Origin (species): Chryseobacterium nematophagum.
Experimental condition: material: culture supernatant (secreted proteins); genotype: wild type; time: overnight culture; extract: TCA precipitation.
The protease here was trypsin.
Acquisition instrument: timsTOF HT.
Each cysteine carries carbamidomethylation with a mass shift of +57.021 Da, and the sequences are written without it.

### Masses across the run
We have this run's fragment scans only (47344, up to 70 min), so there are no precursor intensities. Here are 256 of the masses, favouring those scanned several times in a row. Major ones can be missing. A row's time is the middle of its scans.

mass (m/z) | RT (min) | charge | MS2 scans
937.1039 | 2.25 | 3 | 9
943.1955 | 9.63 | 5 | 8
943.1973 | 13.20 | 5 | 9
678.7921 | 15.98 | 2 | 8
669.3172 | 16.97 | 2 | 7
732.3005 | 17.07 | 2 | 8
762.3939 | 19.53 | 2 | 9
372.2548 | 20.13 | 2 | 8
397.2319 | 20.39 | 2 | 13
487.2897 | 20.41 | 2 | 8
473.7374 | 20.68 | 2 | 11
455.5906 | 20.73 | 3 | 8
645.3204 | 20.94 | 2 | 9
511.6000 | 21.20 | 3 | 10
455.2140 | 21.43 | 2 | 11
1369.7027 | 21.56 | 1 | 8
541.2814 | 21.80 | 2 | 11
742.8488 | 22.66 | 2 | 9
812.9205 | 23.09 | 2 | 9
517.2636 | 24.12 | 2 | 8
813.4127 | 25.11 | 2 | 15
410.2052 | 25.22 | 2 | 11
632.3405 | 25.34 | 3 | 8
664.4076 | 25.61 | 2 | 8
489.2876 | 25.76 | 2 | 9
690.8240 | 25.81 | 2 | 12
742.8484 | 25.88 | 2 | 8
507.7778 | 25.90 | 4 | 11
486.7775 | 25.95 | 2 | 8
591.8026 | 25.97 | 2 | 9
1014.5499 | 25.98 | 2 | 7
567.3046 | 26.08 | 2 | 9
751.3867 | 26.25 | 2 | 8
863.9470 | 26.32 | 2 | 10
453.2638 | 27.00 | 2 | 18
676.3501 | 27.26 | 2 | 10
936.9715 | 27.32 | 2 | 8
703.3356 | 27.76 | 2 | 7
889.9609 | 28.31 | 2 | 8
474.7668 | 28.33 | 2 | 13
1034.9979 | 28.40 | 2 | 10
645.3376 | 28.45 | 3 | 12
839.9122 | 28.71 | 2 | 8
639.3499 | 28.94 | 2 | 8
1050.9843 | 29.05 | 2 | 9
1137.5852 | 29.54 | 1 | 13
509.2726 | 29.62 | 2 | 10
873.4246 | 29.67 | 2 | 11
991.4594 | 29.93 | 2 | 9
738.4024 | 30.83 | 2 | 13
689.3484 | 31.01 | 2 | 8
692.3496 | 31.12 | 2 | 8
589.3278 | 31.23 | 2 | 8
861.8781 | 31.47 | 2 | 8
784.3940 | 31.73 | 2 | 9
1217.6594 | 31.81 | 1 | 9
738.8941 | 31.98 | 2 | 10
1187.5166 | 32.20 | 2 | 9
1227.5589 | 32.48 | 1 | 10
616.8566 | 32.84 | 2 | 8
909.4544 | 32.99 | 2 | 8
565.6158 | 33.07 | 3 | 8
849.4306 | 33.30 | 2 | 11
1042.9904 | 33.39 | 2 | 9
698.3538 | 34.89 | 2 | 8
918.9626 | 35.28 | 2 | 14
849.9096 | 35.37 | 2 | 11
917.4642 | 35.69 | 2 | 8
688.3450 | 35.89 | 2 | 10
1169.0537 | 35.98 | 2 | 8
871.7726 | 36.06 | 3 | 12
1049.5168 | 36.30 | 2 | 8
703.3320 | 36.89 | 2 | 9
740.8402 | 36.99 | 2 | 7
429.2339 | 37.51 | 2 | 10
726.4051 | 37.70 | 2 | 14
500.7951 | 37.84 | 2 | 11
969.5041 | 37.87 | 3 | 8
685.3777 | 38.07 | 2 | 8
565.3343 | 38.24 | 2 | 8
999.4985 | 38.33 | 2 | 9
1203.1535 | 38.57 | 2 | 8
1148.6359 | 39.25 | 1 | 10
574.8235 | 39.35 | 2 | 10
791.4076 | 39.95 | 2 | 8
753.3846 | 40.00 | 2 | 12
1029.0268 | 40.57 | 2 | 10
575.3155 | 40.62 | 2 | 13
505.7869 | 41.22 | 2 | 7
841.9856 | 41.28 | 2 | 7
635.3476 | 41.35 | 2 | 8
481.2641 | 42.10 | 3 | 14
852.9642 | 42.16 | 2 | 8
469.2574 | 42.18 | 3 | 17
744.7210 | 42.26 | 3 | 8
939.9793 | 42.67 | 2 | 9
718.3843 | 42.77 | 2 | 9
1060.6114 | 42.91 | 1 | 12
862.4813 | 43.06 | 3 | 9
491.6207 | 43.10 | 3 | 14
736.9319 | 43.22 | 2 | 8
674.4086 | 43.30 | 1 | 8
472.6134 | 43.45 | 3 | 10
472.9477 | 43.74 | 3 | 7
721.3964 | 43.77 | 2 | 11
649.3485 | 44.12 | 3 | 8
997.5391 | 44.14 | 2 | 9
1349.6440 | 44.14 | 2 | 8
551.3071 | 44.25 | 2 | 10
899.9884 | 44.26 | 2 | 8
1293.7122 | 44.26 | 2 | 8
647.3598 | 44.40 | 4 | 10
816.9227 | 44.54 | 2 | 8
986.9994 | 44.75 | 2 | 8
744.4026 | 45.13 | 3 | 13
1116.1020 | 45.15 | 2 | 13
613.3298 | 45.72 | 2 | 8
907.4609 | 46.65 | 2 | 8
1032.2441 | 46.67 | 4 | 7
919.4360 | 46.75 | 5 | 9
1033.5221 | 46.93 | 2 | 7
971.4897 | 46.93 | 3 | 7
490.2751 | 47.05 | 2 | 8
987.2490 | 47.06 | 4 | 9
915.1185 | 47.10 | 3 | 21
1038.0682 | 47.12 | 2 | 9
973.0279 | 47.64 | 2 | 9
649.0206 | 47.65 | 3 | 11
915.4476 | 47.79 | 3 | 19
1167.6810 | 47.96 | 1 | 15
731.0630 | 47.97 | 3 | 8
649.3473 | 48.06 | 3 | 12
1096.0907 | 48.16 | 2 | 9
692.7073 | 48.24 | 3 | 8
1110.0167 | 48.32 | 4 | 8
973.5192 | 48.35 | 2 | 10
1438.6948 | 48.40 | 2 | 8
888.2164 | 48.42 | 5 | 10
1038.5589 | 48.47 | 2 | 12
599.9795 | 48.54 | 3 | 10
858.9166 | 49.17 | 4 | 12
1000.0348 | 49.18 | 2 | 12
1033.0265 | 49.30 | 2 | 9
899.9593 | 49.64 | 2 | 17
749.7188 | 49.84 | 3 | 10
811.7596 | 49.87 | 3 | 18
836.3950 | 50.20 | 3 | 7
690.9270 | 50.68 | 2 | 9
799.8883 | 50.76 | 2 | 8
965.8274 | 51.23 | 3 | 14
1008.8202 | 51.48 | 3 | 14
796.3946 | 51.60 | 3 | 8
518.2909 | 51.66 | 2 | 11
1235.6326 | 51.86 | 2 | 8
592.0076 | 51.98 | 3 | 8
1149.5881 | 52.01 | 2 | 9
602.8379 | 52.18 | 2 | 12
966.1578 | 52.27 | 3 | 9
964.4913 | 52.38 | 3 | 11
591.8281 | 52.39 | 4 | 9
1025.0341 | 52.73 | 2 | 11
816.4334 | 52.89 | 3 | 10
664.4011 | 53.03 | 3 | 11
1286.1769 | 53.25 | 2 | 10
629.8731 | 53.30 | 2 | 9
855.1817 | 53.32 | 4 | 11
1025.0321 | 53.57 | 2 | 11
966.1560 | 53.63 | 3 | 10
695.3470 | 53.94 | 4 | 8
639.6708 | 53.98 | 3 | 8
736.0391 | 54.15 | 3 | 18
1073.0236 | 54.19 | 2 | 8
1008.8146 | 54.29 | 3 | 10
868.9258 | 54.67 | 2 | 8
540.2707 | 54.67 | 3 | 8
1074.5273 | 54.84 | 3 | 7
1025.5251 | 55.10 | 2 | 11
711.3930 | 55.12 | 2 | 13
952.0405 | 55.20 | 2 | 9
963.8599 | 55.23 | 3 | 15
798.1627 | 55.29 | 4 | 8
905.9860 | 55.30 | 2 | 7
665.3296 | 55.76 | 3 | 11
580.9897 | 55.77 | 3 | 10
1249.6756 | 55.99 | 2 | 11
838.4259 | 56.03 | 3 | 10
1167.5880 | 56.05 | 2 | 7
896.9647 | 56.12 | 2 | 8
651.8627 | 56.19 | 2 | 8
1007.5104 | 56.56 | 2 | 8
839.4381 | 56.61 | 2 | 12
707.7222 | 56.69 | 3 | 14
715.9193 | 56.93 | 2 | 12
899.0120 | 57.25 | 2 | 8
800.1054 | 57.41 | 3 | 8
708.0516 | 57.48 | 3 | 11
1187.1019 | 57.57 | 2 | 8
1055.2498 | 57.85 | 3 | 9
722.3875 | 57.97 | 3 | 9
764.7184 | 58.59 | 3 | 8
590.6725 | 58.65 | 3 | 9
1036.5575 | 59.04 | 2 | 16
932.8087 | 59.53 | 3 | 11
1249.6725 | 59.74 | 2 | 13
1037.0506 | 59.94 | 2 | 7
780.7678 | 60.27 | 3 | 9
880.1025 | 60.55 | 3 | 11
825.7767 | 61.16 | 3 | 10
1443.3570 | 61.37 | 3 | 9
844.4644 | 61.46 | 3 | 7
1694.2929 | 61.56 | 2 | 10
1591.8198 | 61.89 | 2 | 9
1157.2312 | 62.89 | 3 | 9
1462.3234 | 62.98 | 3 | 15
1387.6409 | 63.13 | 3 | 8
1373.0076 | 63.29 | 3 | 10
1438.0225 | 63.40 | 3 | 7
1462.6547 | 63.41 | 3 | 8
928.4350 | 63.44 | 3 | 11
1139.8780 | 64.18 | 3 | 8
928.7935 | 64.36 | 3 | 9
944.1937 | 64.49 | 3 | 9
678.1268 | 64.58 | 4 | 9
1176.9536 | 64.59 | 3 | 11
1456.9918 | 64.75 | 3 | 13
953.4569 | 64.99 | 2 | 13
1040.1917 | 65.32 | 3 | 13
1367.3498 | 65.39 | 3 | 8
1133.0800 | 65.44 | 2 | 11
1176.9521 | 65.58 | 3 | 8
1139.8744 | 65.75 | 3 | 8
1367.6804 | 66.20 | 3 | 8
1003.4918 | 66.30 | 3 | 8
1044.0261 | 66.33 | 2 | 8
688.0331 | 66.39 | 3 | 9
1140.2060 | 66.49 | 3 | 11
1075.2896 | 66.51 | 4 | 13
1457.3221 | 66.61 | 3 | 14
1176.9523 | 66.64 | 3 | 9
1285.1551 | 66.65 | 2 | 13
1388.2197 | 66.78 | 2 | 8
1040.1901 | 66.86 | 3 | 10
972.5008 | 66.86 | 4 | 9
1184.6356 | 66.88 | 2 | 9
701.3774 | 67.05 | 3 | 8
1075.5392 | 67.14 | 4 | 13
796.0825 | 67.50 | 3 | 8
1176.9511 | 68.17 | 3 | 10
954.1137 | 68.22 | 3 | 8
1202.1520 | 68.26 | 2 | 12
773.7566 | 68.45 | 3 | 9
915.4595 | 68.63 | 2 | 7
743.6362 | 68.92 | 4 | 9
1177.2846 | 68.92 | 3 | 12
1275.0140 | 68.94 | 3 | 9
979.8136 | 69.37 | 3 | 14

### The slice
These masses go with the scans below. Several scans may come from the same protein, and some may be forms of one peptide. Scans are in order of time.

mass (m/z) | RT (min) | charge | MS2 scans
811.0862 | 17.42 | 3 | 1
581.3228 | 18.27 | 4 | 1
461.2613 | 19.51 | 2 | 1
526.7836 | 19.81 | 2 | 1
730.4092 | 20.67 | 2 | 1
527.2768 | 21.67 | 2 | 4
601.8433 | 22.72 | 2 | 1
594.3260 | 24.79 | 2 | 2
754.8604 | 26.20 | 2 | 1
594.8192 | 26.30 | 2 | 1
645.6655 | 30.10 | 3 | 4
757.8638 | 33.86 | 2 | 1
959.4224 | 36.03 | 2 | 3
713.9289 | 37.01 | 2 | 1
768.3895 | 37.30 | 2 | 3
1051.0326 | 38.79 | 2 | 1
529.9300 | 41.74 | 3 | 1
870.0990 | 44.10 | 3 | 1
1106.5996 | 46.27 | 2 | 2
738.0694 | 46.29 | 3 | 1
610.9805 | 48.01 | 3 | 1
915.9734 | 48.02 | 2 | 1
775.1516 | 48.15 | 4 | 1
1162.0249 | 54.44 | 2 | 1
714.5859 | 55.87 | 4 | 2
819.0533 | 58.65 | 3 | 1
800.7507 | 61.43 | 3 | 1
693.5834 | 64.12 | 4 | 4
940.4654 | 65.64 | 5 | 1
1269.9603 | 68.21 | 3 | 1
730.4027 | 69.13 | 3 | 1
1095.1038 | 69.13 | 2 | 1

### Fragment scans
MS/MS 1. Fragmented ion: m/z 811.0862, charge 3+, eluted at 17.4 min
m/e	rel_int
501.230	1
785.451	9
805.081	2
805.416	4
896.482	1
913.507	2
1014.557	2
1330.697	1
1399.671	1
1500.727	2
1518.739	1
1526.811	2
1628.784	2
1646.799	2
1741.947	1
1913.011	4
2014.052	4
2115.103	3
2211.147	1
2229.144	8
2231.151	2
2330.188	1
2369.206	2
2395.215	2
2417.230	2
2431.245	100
Peak assignments:
- 785.451: y(7)
- 913.507: y(8)
- 1014.557: y(9)
- 1330.697: y(12)
- 1526.811: y(14)
- 1741.947: y(16)
- 1913.011: y(18)
- 2014.052: y(19)
- 2115.103: y(20)
- 2229.144: y(21)
- 2330.188: y(22)
- 1518.739: b(15)
- 1646.799: b(16)
- 896.482: y(8)-NH3
- 2211.147: y(21)-H2O
- 501.230: b(5)-H2O
- 1399.671: b(14)-H2O
- 1500.727: b(15)-H2O
- 1628.784: b(16)-H2O
- 805.081: parent-H2O+++
- 805.416: parent-NH3+++
- 2431.245: parent
Putative IDs:
1. TTNTTGNSKPVTNTTQPSTQKPK - high

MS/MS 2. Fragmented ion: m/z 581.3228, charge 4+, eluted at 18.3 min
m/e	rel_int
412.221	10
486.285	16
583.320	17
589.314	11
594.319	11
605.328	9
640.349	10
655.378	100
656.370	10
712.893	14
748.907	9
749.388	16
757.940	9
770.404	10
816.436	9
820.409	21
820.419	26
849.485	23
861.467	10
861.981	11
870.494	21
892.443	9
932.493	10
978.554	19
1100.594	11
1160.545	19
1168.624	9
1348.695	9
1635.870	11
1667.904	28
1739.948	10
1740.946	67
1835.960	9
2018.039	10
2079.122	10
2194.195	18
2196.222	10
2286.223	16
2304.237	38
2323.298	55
Peak assignments:
- 655.378: y(7)
- 870.494: y(9)
- 486.285: y(10)++
- 1100.594: y(11)
- 594.319: y(12)++
- 1739.948: y(17)
- 2194.195: y(21)
- 583.320: b(5)
- 770.404: b(14)++
- 1667.904: b(15)
- 1835.960: b(17)
- 2079.122: b(20)
- 748.907: y(15)-NH3++
- 861.467: y(17)-H2O++
- 861.981: y(17)-NH3++
- 412.221: PAATA internal
Putative IDs:
1. KDNPKPEVVKSETSKPAATAPK - fairly high

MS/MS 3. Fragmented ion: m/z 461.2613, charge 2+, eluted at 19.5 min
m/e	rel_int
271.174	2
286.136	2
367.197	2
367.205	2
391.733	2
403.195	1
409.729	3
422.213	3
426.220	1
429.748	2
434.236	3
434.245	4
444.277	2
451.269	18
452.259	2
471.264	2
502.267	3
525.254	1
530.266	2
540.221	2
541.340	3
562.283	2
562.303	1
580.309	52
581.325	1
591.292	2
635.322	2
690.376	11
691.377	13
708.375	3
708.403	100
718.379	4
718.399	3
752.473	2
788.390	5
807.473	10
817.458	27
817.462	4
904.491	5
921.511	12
Peak assignments:
- 451.269: y(3)
- 580.309: y(4)
- 708.403: y(5)
- 807.473: y(6)
- 471.264: b(4)
- 271.174: y(2)-NH3
- 434.236: y(3)-NH3
- 562.303: y(4)-H2O
- 691.377: y(5)-NH3
- 452.259: parent-H2O++
- 921.511: parent
Putative IDs:
1. NVKEYIR - high

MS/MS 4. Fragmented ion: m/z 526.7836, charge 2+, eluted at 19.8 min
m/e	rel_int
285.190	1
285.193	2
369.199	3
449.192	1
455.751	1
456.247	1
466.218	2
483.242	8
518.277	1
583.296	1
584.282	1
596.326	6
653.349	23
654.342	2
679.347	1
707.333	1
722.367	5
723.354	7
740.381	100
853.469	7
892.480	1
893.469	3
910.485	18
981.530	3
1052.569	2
Peak assignments:
- 369.199: y(3)
- 483.242: y(4)
- 596.326: y(5)
- 653.349: y(6)
- 740.381: y(7)
- 853.469: y(8)
- 910.485: y(9)
- 455.751: y(9)++
- 981.530: y(10)
- 466.218: y(4)-NH3
- 722.367: y(7)-H2O
- 723.354: y(7)-NH3
- 892.480: y(9)-H2O
- 893.469: y(9)-NH3
- 518.277: parent-NH3++
Putative IDs:
1. AAGISGLNGHR - high

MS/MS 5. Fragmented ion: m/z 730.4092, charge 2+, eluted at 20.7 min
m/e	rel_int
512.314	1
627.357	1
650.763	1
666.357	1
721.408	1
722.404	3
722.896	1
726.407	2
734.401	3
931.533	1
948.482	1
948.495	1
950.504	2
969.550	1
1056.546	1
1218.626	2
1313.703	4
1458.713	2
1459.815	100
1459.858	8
Peak assignments:
- 734.401: y(7)
- 948.495: y(9)
- 1218.626: y(12)
- 666.357: y(13)++
- 512.314: b(5)
- 726.407: b(7)
- 1056.546: b(11)
- 1313.703: b(13)
- 721.408: parent-H2O++
Putative IDs:
1. KLGNVDVVGSSKEK - fairly high

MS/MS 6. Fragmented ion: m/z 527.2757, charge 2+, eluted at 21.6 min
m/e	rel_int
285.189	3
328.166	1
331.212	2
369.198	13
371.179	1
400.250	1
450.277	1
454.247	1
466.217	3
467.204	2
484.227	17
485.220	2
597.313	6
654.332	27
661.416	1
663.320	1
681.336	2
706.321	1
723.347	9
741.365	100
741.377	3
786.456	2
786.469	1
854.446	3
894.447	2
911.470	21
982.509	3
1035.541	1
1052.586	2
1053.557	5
Against scan 4, this peptide measures about 0.98 Da heavier. Recurring here: that scan's y(3). Moved by the same mass: that scan's y(4) to 484.227, y(5) to 597.313, y(6) to 654.332, y(7) to 741.365, y(8) to 854.446.
Peak assignments:
- 369.198: y(3)
- 484.227: y(4)
- 597.313: y(5)
- 654.332: y(6)
- 741.365: y(7)
- 854.446: y(8)
- 911.470: y(9)
- 982.509: y(10)
- 466.217: y(4)-H2O
- 467.204: y(4)-NH3
- 723.347: y(7)-H2O
- 894.447: y(9)-NH3
Putative IDs:
1. AAGISGLN(+0.98)GHR - high

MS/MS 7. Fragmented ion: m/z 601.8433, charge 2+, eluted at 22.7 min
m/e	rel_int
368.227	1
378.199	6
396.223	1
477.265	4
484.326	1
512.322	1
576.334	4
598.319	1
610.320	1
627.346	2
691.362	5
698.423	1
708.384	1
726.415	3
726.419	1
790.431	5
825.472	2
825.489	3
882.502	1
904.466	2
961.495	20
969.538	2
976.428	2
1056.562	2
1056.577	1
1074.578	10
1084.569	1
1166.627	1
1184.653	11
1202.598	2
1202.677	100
Compared with scan 5, this peptide measures about 257.13 Da lighter. Recurring here: scan 5's b(5), b(7) and b(11). Shifted by that mass: that scan's y(7) to 477.265 (y(5) here), y(9) to 691.362 (y(7) here), y(12) to 961.495 (y(10) here).
Peak assignments:
- 378.199: y(4)
- 477.265: y(5)
- 576.334: y(6)
- 691.362: y(7)
- 790.431: y(8)
- 904.466: y(9)
- 961.495: y(10)
- 1074.578: y(11)
- 512.322: b(5)
- 627.346: b(6)
- 726.415: b(7)
- 825.489: b(8)
- 882.502: b(9)
- 969.538: b(10)
- 1056.562: b(11)
- 396.223: b(4)-NH3
- 610.320: b(6)-NH3
- 484.326: a(5)
- 698.423: a(7)
- 1202.677: parent
Putative IDs:
1. KLGNVDVVGSSK - high

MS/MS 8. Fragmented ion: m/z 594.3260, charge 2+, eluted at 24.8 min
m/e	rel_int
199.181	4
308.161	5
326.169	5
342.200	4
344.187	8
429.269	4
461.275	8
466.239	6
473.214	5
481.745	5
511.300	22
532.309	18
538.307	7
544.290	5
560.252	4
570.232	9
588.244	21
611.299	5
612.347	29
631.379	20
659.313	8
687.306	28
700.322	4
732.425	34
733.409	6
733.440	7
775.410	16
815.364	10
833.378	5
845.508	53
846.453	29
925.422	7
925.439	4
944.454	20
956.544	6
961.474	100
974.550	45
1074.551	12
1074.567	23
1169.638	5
Peak assignments:
- 511.300: y(4)
- 612.347: y(5)
- 775.410: y(6)
- 846.453: y(7)
- 961.474: y(8)
- 1074.551: y(9)
- 342.200: b(3)
- 944.454: y(8)-NH3
- 199.181: a(2)
- 466.239: THVQ internal
- 473.214: AYTH internal
Putative IDs:
1. LIDAYTHVQK - high

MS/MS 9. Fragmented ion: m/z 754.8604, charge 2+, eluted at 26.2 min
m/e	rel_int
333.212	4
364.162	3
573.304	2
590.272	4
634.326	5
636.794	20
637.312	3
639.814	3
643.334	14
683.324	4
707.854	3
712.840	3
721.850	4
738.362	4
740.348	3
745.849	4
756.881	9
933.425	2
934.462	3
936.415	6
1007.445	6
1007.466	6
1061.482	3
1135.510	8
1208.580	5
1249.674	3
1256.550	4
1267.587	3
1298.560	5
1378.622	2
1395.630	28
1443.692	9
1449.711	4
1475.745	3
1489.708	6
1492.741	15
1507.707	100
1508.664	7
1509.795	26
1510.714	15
Peak assignments:
- 936.415: y(8)
- 1007.445: y(9)
- 1135.510: y(10)
- 1298.560: y(11)
- 1395.630: y(12)
- 573.304: b(5)
- 745.849: parent-H2O++
Putative IDs:
1. IPYQASEEETDVK - fairly high

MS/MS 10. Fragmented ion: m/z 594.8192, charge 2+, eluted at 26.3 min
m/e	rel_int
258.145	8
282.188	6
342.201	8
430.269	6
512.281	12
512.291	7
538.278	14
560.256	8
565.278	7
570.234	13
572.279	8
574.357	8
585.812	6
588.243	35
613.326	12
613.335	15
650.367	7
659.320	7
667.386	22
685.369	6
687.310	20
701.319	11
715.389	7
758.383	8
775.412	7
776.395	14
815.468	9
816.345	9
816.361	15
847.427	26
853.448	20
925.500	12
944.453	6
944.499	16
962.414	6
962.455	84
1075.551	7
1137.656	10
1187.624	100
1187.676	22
Compared with scan 8, this peptide measures about 0.99 Da heavier. Shared peaks include that scan's b(3). Shifted by that mass: scan 8's y(4) to 512.281, y(5) to 613.326, y(6) to 776.395, y(7) to 847.427, y(8) to 962.455.
Peak assignments:
- 512.281: y(4)
- 613.326: y(5)
- 776.395: y(6)
- 847.427: y(7)
- 962.455: y(8)
- 1075.551: y(9)
- 538.278: y(9)++
- 342.201: b(3)
- 258.145: y(2)-H2O
- 758.383: y(6)-H2O
- 944.453: y(8)-H2O
- 585.812: parent-H2O++
Putative IDs:
1. LIDAYTHVQ(+0.98)K - fairly high

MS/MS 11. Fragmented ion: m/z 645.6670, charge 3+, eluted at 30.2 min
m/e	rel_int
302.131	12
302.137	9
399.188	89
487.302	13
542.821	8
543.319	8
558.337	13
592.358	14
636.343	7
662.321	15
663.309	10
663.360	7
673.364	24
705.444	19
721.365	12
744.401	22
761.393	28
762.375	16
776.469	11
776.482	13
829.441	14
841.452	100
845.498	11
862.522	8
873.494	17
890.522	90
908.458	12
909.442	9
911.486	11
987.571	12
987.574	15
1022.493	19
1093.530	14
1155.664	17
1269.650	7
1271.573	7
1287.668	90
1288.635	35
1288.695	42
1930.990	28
Peak assignments: none
Putative IDs: unidentified
Some peaks fit a peptide that may have been co-isolated: VRYENVFNAPADAPSKR, charge 3, m/z 645.34; its peaks: y(4) 487.302, y(5) 558.337, b(5) 662.321, y(6) 673.364, y(7) 744.401, b(6) 761.393, y(8) 841.452, b(7) 908.458

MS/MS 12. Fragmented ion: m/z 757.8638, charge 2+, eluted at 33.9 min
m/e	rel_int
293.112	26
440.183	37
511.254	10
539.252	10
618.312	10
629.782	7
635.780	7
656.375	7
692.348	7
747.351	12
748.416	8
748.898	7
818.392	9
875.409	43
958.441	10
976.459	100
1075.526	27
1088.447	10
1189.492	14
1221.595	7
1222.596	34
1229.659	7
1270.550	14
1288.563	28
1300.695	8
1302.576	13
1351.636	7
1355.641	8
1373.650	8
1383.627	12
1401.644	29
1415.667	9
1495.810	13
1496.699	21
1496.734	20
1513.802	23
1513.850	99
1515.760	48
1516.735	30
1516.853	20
Peak assignments:
- 818.392: y(7)
- 875.409: y(8)
- 976.459: y(9)
- 1075.526: y(10)
- 1222.596: y(11)
- 1351.636: y(12)
- 293.112: b(2)
- 958.441: y(9)-H2O
Putative IDs:
1. YEFVTGSQNDQVK - high

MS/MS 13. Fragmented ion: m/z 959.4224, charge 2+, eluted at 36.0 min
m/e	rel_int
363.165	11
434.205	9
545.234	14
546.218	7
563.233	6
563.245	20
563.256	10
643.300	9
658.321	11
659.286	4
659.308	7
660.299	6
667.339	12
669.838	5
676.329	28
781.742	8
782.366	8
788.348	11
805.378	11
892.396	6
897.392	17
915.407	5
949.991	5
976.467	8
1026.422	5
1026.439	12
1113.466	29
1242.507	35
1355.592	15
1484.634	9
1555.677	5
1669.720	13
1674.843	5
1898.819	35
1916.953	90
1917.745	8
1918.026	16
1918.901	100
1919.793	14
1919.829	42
Peak assignments:
- 667.339: y(6)
- 782.366: y(7)
- 897.392: y(8)
- 1026.439: y(9)
- 1113.466: y(10)
- 1242.507: y(11)
- 1355.592: y(12)
- 1484.634: y(13)
- 1555.677: y(14)
- 1669.720: y(15)
- 363.165: b(3)
- 434.205: b(4)
- 563.245: b(5)
- 676.329: b(6)
- 805.378: b(7)
- 892.396: b(8)
- 545.234: b(5)-H2O
- 546.218: b(5)-NH3
- 658.321: b(6)-H2O
- 659.308: b(6)-NH3
- 788.348: b(7)-NH3
Putative IDs:
1. TFNAEIESEDDSFTNAK - high

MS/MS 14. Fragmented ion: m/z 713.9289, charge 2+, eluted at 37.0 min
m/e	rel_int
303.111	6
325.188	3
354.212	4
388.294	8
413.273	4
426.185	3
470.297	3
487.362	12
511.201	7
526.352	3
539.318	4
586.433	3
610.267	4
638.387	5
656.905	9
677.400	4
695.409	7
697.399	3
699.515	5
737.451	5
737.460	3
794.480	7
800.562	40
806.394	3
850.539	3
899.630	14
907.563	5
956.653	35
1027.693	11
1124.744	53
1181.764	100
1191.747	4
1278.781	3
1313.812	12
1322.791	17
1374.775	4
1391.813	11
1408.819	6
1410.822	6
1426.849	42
Peak assignments:
- 388.294: y(3)
- 487.362: y(4)
- 586.433: y(5)
- 699.515: y(6)
- 800.562: y(7)
- 899.630: y(8)
- 956.653: y(9)
- 1027.693: y(10)
- 1124.744: y(11)
- 1181.764: y(12)
- 656.905: y(13)++
- 303.111: b(3)
- 511.201: b(6)-NH3
- 610.267: b(7)-NH3
- 1426.849: parent
- 325.188: PAGV internal
- 539.318: PAGVTL internal
Putative IDs:
1. NMGPAGVTLVVIKK - high

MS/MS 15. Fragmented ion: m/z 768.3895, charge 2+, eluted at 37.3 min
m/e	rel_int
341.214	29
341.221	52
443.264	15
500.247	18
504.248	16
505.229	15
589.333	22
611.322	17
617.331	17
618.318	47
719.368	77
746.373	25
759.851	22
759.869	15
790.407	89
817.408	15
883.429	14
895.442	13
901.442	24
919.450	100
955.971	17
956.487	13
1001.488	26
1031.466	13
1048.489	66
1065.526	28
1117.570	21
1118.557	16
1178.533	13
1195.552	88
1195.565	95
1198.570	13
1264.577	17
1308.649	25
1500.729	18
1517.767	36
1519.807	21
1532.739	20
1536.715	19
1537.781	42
Peak assignments:
- 618.318: y(5)
- 719.368: y(6)
- 790.407: y(7)
- 919.450: y(8)
- 1048.489: y(9)
- 1195.565: y(10)
- 1308.649: y(11)
- 341.221: b(3)
- 617.331: b(5)
- 746.373: b(6)
- 817.408: b(7)
- 500.247: y(4)-NH3
- 1031.466: y(9)-NH3
- 1178.533: y(10)-NH3
- 901.442: b(8)-NH3
- 1001.488: b(9)-H2O
- 589.333: a(5)
- 759.869: parent-NH3++
- 504.248: NIFE internal
Putative IDs:
1. INIFEEATTNQQK - high

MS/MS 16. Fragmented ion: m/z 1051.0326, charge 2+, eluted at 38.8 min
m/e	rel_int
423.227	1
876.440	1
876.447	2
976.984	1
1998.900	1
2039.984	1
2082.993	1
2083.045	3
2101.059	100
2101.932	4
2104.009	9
Peak assignments:
- 423.227: y(3)
- 876.447: y(7)
- 2101.059: parent
Putative IDs:
1. KHNFSAGPCILPQEVFEK - low

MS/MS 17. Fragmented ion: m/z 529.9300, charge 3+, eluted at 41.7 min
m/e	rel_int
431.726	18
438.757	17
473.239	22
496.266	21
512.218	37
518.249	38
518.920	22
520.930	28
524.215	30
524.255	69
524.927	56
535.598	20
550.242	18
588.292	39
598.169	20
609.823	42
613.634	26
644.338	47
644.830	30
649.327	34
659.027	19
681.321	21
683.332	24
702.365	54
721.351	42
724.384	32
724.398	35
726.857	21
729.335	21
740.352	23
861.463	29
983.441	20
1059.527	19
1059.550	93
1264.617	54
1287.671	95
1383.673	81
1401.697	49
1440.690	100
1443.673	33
Peak assignments:
- 724.384: y(6)
- 861.463: y(7)
- 1059.550: y(9)
- 1287.671: y(11)
- 644.338: y(11)++
- 1401.697: y(12)
- 721.351: b(12)++
- 473.239: y(8)-NH3++
- 1383.673: y(12)-H2O
- 512.218: b(4)-NH3
- 588.292: b(10)-H2O++
- 524.255: parent-NH3+++
Putative IDs:
1. WNLDPTHSEITFK - high

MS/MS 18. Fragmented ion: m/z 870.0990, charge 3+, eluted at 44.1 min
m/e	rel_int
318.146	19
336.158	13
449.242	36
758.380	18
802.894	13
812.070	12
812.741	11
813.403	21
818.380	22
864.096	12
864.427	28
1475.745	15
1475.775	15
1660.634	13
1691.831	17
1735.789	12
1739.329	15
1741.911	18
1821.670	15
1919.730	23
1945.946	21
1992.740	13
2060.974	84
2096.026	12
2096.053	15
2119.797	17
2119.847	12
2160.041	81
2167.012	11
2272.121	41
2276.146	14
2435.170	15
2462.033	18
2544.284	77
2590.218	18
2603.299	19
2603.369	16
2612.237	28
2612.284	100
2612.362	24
Peak assignments:
- 818.380: y(7)
- 1945.946: y(17)
- 2060.974: y(18)
- 2160.041: y(19)
- 758.380: y(20)+++
- 336.158: b(3)
- 449.242: b(4)
- 1475.745: b(13)
- 802.894: b(14)++
- 1691.831: b(15)
- 2167.012: b(19)
- 2096.053: y(19)-CH4SO
- 318.146: b(3)-H2O
- 864.096: parent-H2O+++
- 864.427: parent-NH3+++
Putative IDs:
1. ATYLVDETGKIFHESVNDM(+15.99)PLGR - fairly high

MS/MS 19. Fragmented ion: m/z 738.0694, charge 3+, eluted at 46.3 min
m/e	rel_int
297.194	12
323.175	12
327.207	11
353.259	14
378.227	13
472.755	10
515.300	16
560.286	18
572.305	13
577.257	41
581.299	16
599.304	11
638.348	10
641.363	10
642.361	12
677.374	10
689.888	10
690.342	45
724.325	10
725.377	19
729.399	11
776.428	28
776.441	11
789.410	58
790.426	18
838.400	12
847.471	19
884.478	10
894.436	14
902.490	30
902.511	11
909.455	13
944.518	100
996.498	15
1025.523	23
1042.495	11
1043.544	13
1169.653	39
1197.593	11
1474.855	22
Peak assignments:
- 577.257: y(5)
- 690.342: y(6)
- 789.410: y(7)
- 902.490: y(8)
- 1169.653: y(11)
- 641.363: b(8)
- 1043.544: b(12)
- 884.478: y(8)-H2O
- 1025.523: b(12)-H2O
Putative IDs:
1. VAIGATAGTETAPGILVLSDNNK - fairly high

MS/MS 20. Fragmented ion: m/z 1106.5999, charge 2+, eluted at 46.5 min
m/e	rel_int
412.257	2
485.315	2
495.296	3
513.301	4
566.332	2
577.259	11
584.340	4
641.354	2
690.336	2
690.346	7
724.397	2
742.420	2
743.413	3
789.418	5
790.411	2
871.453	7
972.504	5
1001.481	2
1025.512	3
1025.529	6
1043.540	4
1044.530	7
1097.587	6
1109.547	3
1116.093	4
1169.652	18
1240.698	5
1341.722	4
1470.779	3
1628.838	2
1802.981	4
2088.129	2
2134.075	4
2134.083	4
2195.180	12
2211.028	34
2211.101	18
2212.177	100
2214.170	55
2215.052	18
The same neutral mass as scan 19, in a different charge state and at about the same time. The peaks in common include that scan's b(8), b(12), y(5), y(6), y(7) and y(11).
Peak assignments:
- 577.259: y(5)
- 690.346: y(6)
- 789.418: y(7)
- 1169.652: y(11)
- 1240.698: y(12)
- 1341.722: y(13)
- 1470.779: y(14)
- 1628.838: y(16)
- 412.257: b(5)
- 513.301: b(6)
- 584.340: b(7)
- 641.354: b(8)
- 742.420: b(9)
- 871.453: b(10)
- 972.504: b(11)
- 1043.540: b(12)
- 495.296: b(6)-H2O
- 566.332: b(7)-H2O
- 724.397: b(9)-H2O
- 1025.529: b(12)-H2O
- 1097.587: parent-H2O++
- 2212.177: parent
Putative IDs:
1. VAIGATAGTETAPGILVLSDNNK - high

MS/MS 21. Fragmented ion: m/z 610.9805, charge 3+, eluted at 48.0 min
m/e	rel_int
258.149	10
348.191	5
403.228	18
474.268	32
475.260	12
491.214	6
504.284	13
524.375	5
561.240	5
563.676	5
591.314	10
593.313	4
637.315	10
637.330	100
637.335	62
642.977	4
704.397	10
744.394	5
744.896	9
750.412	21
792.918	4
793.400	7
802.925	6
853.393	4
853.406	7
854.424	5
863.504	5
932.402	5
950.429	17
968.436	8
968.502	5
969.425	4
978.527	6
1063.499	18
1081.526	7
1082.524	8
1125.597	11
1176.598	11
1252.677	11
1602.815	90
Peak assignments:
- 403.228: y(4)
- 474.268: y(5)
- 637.330: y(6)
- 750.412: y(7)
- 863.504: y(8)
- 978.527: y(9)
- 1125.597: y(10)
- 744.394: y(13)++
- 1602.815: y(14)
- 491.214: b(4)
- 853.406: b(7)
- 968.436: b(8)
- 1081.526: b(9)
- 258.149: y(2)-NH3
- 792.918: y(14)-H2O++
- 793.400: y(14)-NH3++
- 950.429: b(8)-H2O
- 1063.499: b(9)-H2O
- 1176.598: b(10)-H2O
- 348.191: IYA internal
- 504.284: KFDL internal
- 1082.524: b(9) isotope
Putative IDs:
1. Q(+0.98)VDFSKFDLIYAGAQK - high

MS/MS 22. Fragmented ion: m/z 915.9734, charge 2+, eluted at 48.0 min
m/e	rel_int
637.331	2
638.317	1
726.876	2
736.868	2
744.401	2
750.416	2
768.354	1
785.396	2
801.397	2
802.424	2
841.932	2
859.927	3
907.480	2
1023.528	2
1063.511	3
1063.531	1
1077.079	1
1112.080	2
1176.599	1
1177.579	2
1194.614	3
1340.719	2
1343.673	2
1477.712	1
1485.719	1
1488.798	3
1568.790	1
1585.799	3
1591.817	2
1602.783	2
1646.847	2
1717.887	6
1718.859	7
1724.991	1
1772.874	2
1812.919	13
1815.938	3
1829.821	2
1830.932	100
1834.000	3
The same neutral mass as scan 21, at another charge and at about the same time. Recurring here: scan 21's y(6), y(7) and y(13)++.
Peak assignments:
- 637.331: y(6)
- 750.416: y(7)
- 1340.719: y(12)
- 744.401: y(13)++
- 1194.614: b(10)
- 1485.719: b(13)
- 1585.799: y(14)-NH3
- 1063.511: b(9)-H2O
- 1176.599: b(10)-H2O
- 1177.579: b(10)-NH3
- 1830.932: parent
Putative IDs:
1. Q(+0.98)VDFSKFDLIYAGAQK - medium

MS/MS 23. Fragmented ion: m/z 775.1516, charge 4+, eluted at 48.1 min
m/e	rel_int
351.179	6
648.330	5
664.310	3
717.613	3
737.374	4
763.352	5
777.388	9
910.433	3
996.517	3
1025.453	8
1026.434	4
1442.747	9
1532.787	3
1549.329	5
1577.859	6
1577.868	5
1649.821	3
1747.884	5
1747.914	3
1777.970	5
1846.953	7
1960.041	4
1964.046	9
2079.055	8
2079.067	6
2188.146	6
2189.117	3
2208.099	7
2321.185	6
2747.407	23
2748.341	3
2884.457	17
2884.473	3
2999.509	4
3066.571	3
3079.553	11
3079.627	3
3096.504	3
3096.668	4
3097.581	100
Peak assignments: none
Putative IDs: none found

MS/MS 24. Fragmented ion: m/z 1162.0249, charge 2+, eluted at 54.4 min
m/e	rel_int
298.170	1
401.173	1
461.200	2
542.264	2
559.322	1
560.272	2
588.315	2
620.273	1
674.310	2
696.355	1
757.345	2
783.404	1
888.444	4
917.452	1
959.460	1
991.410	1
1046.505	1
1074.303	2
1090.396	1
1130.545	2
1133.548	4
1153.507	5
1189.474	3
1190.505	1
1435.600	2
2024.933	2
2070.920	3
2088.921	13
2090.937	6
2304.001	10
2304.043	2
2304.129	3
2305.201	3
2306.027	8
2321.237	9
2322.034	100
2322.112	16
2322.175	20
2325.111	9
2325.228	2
Peak assignments:
- 696.355: y(6)
- 1189.474: y(10)
- 1435.600: y(12)
- 2088.921: y(18)
- 461.200: b(4)
- 560.272: b(5)
- 674.310: b(6)
- 888.444: b(8)
- 2024.933: y(18)-CH4SO
- 2070.920: y(18)-H2O
- 542.264: b(5)-H2O
- 757.345: b(7)-H2O
- 1153.507: parent-NH3++
Putative IDs:
1. SFPEVNTLM(+15.99)VCDMSSDIFSK - fairly high
2. SFPEVNTLMVCDM(+15.99)SSDIFSK - very low
Positional isomers that this scan does not fully resolve.

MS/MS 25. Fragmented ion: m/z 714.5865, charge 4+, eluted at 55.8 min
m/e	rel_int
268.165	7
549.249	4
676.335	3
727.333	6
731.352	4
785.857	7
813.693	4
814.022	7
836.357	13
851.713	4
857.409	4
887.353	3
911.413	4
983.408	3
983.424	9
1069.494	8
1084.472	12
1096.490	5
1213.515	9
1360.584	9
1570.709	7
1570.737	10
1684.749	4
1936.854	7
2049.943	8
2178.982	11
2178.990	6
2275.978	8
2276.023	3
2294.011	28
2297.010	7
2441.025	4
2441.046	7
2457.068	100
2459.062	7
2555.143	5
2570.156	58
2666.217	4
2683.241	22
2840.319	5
Peak assignments:
- 676.335: y(5)
- 836.357: y(6)
- 983.424: y(7)
- 1084.472: y(8)
- 1213.515: y(9)
- 1360.584: y(10)
- 1570.709: y(12)
- 785.857: y(12)++
- 1684.749: y(13)
- 911.413: y(14)++
- 1936.854: y(15)
- 2049.943: y(16)
- 2178.982: y(17)
- 2294.011: y(18)
- 2457.068: y(19)
- 2570.156: y(20)
- 2683.241: y(21)
- 2275.978: y(18)-H2O
- 2666.217: y(21)-NH3
- 268.165: b(3)-H2O
Putative IDs:
1. ATLLYDEIDHNPLFETFCEKEDR - high

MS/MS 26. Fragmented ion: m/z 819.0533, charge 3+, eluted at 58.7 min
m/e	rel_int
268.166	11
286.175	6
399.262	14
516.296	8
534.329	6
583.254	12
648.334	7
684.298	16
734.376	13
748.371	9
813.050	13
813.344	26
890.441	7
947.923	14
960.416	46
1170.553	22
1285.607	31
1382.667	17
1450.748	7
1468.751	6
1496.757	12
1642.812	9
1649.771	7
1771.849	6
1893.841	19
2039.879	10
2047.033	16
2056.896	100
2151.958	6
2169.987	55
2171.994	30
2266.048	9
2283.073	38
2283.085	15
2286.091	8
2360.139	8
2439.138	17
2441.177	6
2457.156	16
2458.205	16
Relative to scan 25, the neutral mass is about 400.18 Da lighter. Shifted by that mass: scan 25's y(7) to 583.254 (y(4) here), y(8) to 684.298 (y(5) here), y(9) to 813.344 (y(6) here), y(10) to 960.416 (y(7) here), y(12) to 1170.553 (y(9) here).
Peak assignments:
- 583.254: y(4)
- 684.298: y(5)
- 813.344: y(6)
- 960.416: y(7)
- 1170.553: y(9)
- 1649.771: y(13)
- 1893.841: y(15)
- 2056.896: y(16)
- 2169.987: y(17)
- 2283.073: y(18)
- 286.175: b(3)
- 399.262: b(4)
- 1285.607: b(11)
- 1382.667: b(12)
- 748.371: b(13)++
- 1642.812: b(14)
- 1771.849: b(15)
- 2039.879: y(16)-NH3
- 2151.958: y(17)-H2O
- 2266.048: y(18)-NH3
- 268.166: b(3)-H2O
- 813.050: parent-H2O+++
Putative IDs:
1. ATLLYDEIDHNPLFETFCEK - high

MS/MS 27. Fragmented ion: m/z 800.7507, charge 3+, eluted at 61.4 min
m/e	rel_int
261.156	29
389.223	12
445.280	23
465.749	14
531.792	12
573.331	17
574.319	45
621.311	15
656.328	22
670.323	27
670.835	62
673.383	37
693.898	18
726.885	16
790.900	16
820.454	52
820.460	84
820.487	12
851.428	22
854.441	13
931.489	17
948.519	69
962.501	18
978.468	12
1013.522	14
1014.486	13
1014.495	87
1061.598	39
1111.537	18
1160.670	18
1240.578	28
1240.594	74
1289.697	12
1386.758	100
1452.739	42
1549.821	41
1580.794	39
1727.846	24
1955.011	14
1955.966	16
Peak assignments:
- 261.156: y(2)
- 445.280: y(4)
- 574.319: y(5)
- 673.383: y(6)
- 820.454: y(7)
- 948.519: y(8)
- 1061.598: y(9)
- 1160.670: y(10)
- 1289.697: y(11)
- 1386.758: y(12)
- 693.898: y(12)++
- 1549.821: y(13)
- 851.428: b(7)
- 1014.495: b(8)
- 1111.537: b(9)
- 1240.594: b(10)
- 670.323: b(11)++
- 1452.739: b(12)
- 726.885: b(12)++
- 1580.794: b(13)
- 790.900: b(13)++
- 1727.846: b(14)
- 1955.966: b(16)
- 931.489: y(8)-NH3
- 465.749: y(8)-H2O++
Putative IDs:
1. VSYKPFEYPEVLQFVEAINK - high

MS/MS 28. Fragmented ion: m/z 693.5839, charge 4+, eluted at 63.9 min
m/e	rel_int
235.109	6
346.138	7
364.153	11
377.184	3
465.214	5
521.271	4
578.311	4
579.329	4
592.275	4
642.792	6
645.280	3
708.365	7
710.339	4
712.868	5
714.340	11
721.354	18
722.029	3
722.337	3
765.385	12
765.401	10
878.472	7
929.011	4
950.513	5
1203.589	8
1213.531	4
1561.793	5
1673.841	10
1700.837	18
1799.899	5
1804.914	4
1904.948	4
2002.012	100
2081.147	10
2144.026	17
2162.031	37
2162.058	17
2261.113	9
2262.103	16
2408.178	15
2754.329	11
Peak assignments:
- 579.329: y(4)
- 708.365: y(5)
- 765.385: y(6)
- 878.472: y(7)
- 712.868: y(12)++
- 1561.793: y(13)
- 521.271: y(13)+++
- 1904.948: y(16)
- 2002.012: y(17)
- 2162.031: y(18)
- 721.354: y(18)+++
- 2261.113: y(19)
- 2408.178: y(20)
- 364.153: b(3)
- 2144.026: y(18)-H2O
- 346.138: b(3)-H2O
- 592.275: b(5)-H2O
- 235.109: a(2)
- 2262.103: y(19) isotope
Putative IDs:
1. DFTFVCPTELHAFQEALGEFEKR - high

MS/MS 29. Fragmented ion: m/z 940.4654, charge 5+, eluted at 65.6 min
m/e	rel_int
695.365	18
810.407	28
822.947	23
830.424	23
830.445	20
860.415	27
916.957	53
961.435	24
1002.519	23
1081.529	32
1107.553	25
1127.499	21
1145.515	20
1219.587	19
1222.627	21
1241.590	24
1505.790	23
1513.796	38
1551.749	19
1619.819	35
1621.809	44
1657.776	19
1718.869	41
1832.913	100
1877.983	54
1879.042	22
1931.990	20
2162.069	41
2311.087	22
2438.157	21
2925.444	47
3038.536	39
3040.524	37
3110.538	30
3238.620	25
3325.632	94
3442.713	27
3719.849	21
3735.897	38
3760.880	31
Peak assignments: none
Putative IDs: no reliable match

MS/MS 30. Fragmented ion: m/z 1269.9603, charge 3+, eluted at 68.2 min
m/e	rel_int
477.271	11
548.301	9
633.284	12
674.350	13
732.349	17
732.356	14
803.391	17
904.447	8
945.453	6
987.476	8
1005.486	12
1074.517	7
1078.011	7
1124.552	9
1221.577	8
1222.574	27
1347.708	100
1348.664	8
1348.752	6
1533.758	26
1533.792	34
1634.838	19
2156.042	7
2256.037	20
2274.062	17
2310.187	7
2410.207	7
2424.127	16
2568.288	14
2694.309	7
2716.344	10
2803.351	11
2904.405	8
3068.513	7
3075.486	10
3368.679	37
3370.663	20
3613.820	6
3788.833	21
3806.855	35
Peak assignments:
- 477.271: y(5)
- 548.301: y(6)
- 1347.708: y(14)
- 674.350: y(14)++
- 1533.792: y(15)
- 1634.838: y(16)
- 2410.207: y(24)
- 2568.288: y(26)
- 3075.486: y(31)
- 633.284: b(5)
- 732.356: b(6)
- 803.391: b(7)
- 904.447: b(8)
- 1005.486: b(9)
- 2274.062: b(22)
- 987.476: b(9)-H2O
- 1074.517: b(10)-H2O
- 1221.577: b(11)-H2O
- 1222.574: b(11)-NH3
- 2156.042: b(21)-NH3
- 2256.037: b(22)-H2O
- 3806.855: parent
Putative IDs:
1. FQVEEVATTSFGTTGSSTQTLTWPTAQTSTIATGATK as its M+1 isotope - fairly high

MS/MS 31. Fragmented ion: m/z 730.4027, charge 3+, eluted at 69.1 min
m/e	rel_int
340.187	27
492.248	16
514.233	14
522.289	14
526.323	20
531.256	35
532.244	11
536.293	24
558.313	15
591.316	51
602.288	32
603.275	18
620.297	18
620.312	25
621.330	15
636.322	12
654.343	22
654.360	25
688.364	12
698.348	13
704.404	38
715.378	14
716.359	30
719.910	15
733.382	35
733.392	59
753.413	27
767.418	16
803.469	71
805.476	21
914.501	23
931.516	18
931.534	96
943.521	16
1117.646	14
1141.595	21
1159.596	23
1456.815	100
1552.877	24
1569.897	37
Peak assignments:
- 492.248: y(4)
- 591.316: y(5)
- 704.404: y(6)
- 803.469: y(7)
- 931.534: y(8)
- 1117.646: y(10)
- 1456.815: y(13)
- 1569.897: y(14)
- 620.297: b(6)
- 733.392: b(7)
- 943.521: b(9)
- 1159.596: b(11)
- 914.501: y(8)-NH3
- 719.910: y(13)-H2O++
- 1552.877: y(14)-NH3
- 531.256: b(5)-H2O
- 532.244: b(5)-NH3
- 602.288: b(6)-H2O
- 603.275: b(6)-NH3
- 715.378: b(7)-H2O
- 716.359: b(7)-NH3
- 1141.595: b(11)-H2O
- 340.187: PLE internal
- 654.343: PLESVQ internal
Putative IDs:
1. ASLYNALPLESVQVLVDVMK - high

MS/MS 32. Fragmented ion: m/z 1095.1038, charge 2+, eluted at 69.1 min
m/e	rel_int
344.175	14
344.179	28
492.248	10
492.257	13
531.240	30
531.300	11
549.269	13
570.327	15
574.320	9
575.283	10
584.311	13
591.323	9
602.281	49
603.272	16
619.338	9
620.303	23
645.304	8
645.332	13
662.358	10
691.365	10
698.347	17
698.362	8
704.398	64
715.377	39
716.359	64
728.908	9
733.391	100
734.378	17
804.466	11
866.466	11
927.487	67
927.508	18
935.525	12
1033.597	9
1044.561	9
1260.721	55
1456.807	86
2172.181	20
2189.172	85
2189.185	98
The same neutral mass as scan 31, in a different charge state and at about the same time. Recurring here: scan 31's b(6), b(7), y(4), y(5), y(6) and y(13).
Peak assignments:
- 492.248: y(4)
- 591.323: y(5)
- 704.398: y(6)
- 1456.807: y(13)
- 728.908: y(13)++
- 549.269: b(5)
- 620.303: b(6)
- 733.391: b(7)
- 603.272: b(6)-NH3
- 715.377: b(7)-H2O
- 716.359: b(7)-NH3
- 2189.185: parent
Putative IDs:
1. ASLYNALPLESVQVLVDVMK - fairly high

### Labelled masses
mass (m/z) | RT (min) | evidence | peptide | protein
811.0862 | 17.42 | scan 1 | TTNTTGNSKPVTNTTQPSTQKPK | PASTA domain-containing protein (A0A3M7LE94)
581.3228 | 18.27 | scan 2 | KDNPKPEVVKSETSKPAATAPK | PASTA domain-containing protein (A0A3M7LE94)
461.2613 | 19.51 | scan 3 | NVKEYIR | Thioredoxin peroxidase (A0A3M7LD33)
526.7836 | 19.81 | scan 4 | AAGISGLNGHR | serC
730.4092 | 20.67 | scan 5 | KLGNVDVVGSSKEK | serC
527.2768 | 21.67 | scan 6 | AAGISGLN(+0.98)GHR | serC
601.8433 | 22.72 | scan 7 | KLGNVDVVGSSK | serC
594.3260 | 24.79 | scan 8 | LIDAYTHVQK | Thioredoxin peroxidase (A0A3M7LD33)
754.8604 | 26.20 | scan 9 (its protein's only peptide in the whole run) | IPYQASEEETDVK | lysA (rests on one peptide)
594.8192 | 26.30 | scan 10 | LIDAYTHVQ(+0.98)K | Thioredoxin peroxidase (A0A3M7LD33)
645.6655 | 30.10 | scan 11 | unlabelled | -
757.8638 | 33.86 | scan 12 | YEFVTGSQNDQVK | GEVED domain-containing protein (A0A3M7TGZ5)
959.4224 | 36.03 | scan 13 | TFNAEIESEDDSFTNAK | Polyisoprenoid-binding protein (A0A3M7LDJ6)
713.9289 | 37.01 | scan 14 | NMGPAGVTLVVIKK | serC
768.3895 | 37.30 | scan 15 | INIFEEATTNQQK | Thioredoxin peroxidase (A0A3M7LD33)
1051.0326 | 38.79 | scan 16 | KHNFSAGPCILPQEVFEK (uncertain) | serC, if the peptide is right
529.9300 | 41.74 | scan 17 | WNLDPTHSEITFK | Polyisoprenoid-binding protein (A0A3M7LDJ6)
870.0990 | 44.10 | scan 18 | ATYLVDETGKIFHESVNDM(+15.99)PLGR | Thioredoxin peroxidase (A0A3M7LD33)
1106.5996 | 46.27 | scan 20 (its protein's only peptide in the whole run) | VAIGATAGTETAPGILVLSDNNK | Uncharacterized protein (A0A3M7L9P3) (rests on one peptide)
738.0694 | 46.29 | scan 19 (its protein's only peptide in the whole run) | VAIGATAGTETAPGILVLSDNNK | Uncharacterized protein (A0A3M7L9P3) (rests on one peptide)
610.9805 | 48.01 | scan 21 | Q(+0.98)VDFSKFDLIYAGAQK | serC
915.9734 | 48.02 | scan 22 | Q(+0.98)VDFSKFDLIYAGAQK (uncertain) | serC, if the peptide is right
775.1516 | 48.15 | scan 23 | unlabelled | -
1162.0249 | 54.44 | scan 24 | SFPEVNTLM(+15.99)VCDMSSDIFSK (site uncertain) | serC
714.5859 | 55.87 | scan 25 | ATLLYDEIDHNPLFETFCEKEDR | serC
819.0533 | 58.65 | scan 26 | ATLLYDEIDHNPLFETFCEK | serC
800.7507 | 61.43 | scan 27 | VSYKPFEYPEVLQFVEAINK | ribonucleoside-diphosphate reductase (A0A3M7LAS4)
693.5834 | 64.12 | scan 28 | DFTFVCPTELHAFQEALGEFEKR | Thioredoxin peroxidase (A0A3M7LD33)
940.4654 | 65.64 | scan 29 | unlabelled | -
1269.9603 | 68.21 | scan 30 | FQVEEVATTSFGTTGSSTQTLTWPTAQTSTIATGATK as its M+1 isotope | GEVED domain-containing protein (A0A3M7LAN5)
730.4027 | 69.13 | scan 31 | ASLYNALPLESVQVLVDVMK | serC
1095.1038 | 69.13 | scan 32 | ASLYNALPLESVQVLVDVMK | serC

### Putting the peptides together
- Scans 1 and 2: 2 peptides of PASTA domain-containing protein (D1632_05105, A0A3M7LE94). These scans cover residues 301-322 and 329-351 of its 358 residues.
- Scans 3, 8, 10, 15, 18 and 28: 5 peptides of Thioredoxin peroxidase (D1632_09930, A0A3M7LD33). These scans cover residues 25-37, 46-68 and 141-180 of its 210 residues.
- Scans 4, 5, 6, 7, 14, 21, 24, 25, 26, 31 and 32: 9 peptides of Phosphoserine aminotransferase (serC, A0A3M7LCU4). These scans cover residues 112-125, 158-207, 269-291, 315-325 and 332-351 of its 354 residues. Scans 16 and 22 may belong here too.
- Scans 13 and 17: 2 peptides of Polyisoprenoid-binding protein (D1632_05000, A0A3M7LDJ6). These scans cover residues 5-17 and 32-48 of its 170 residues.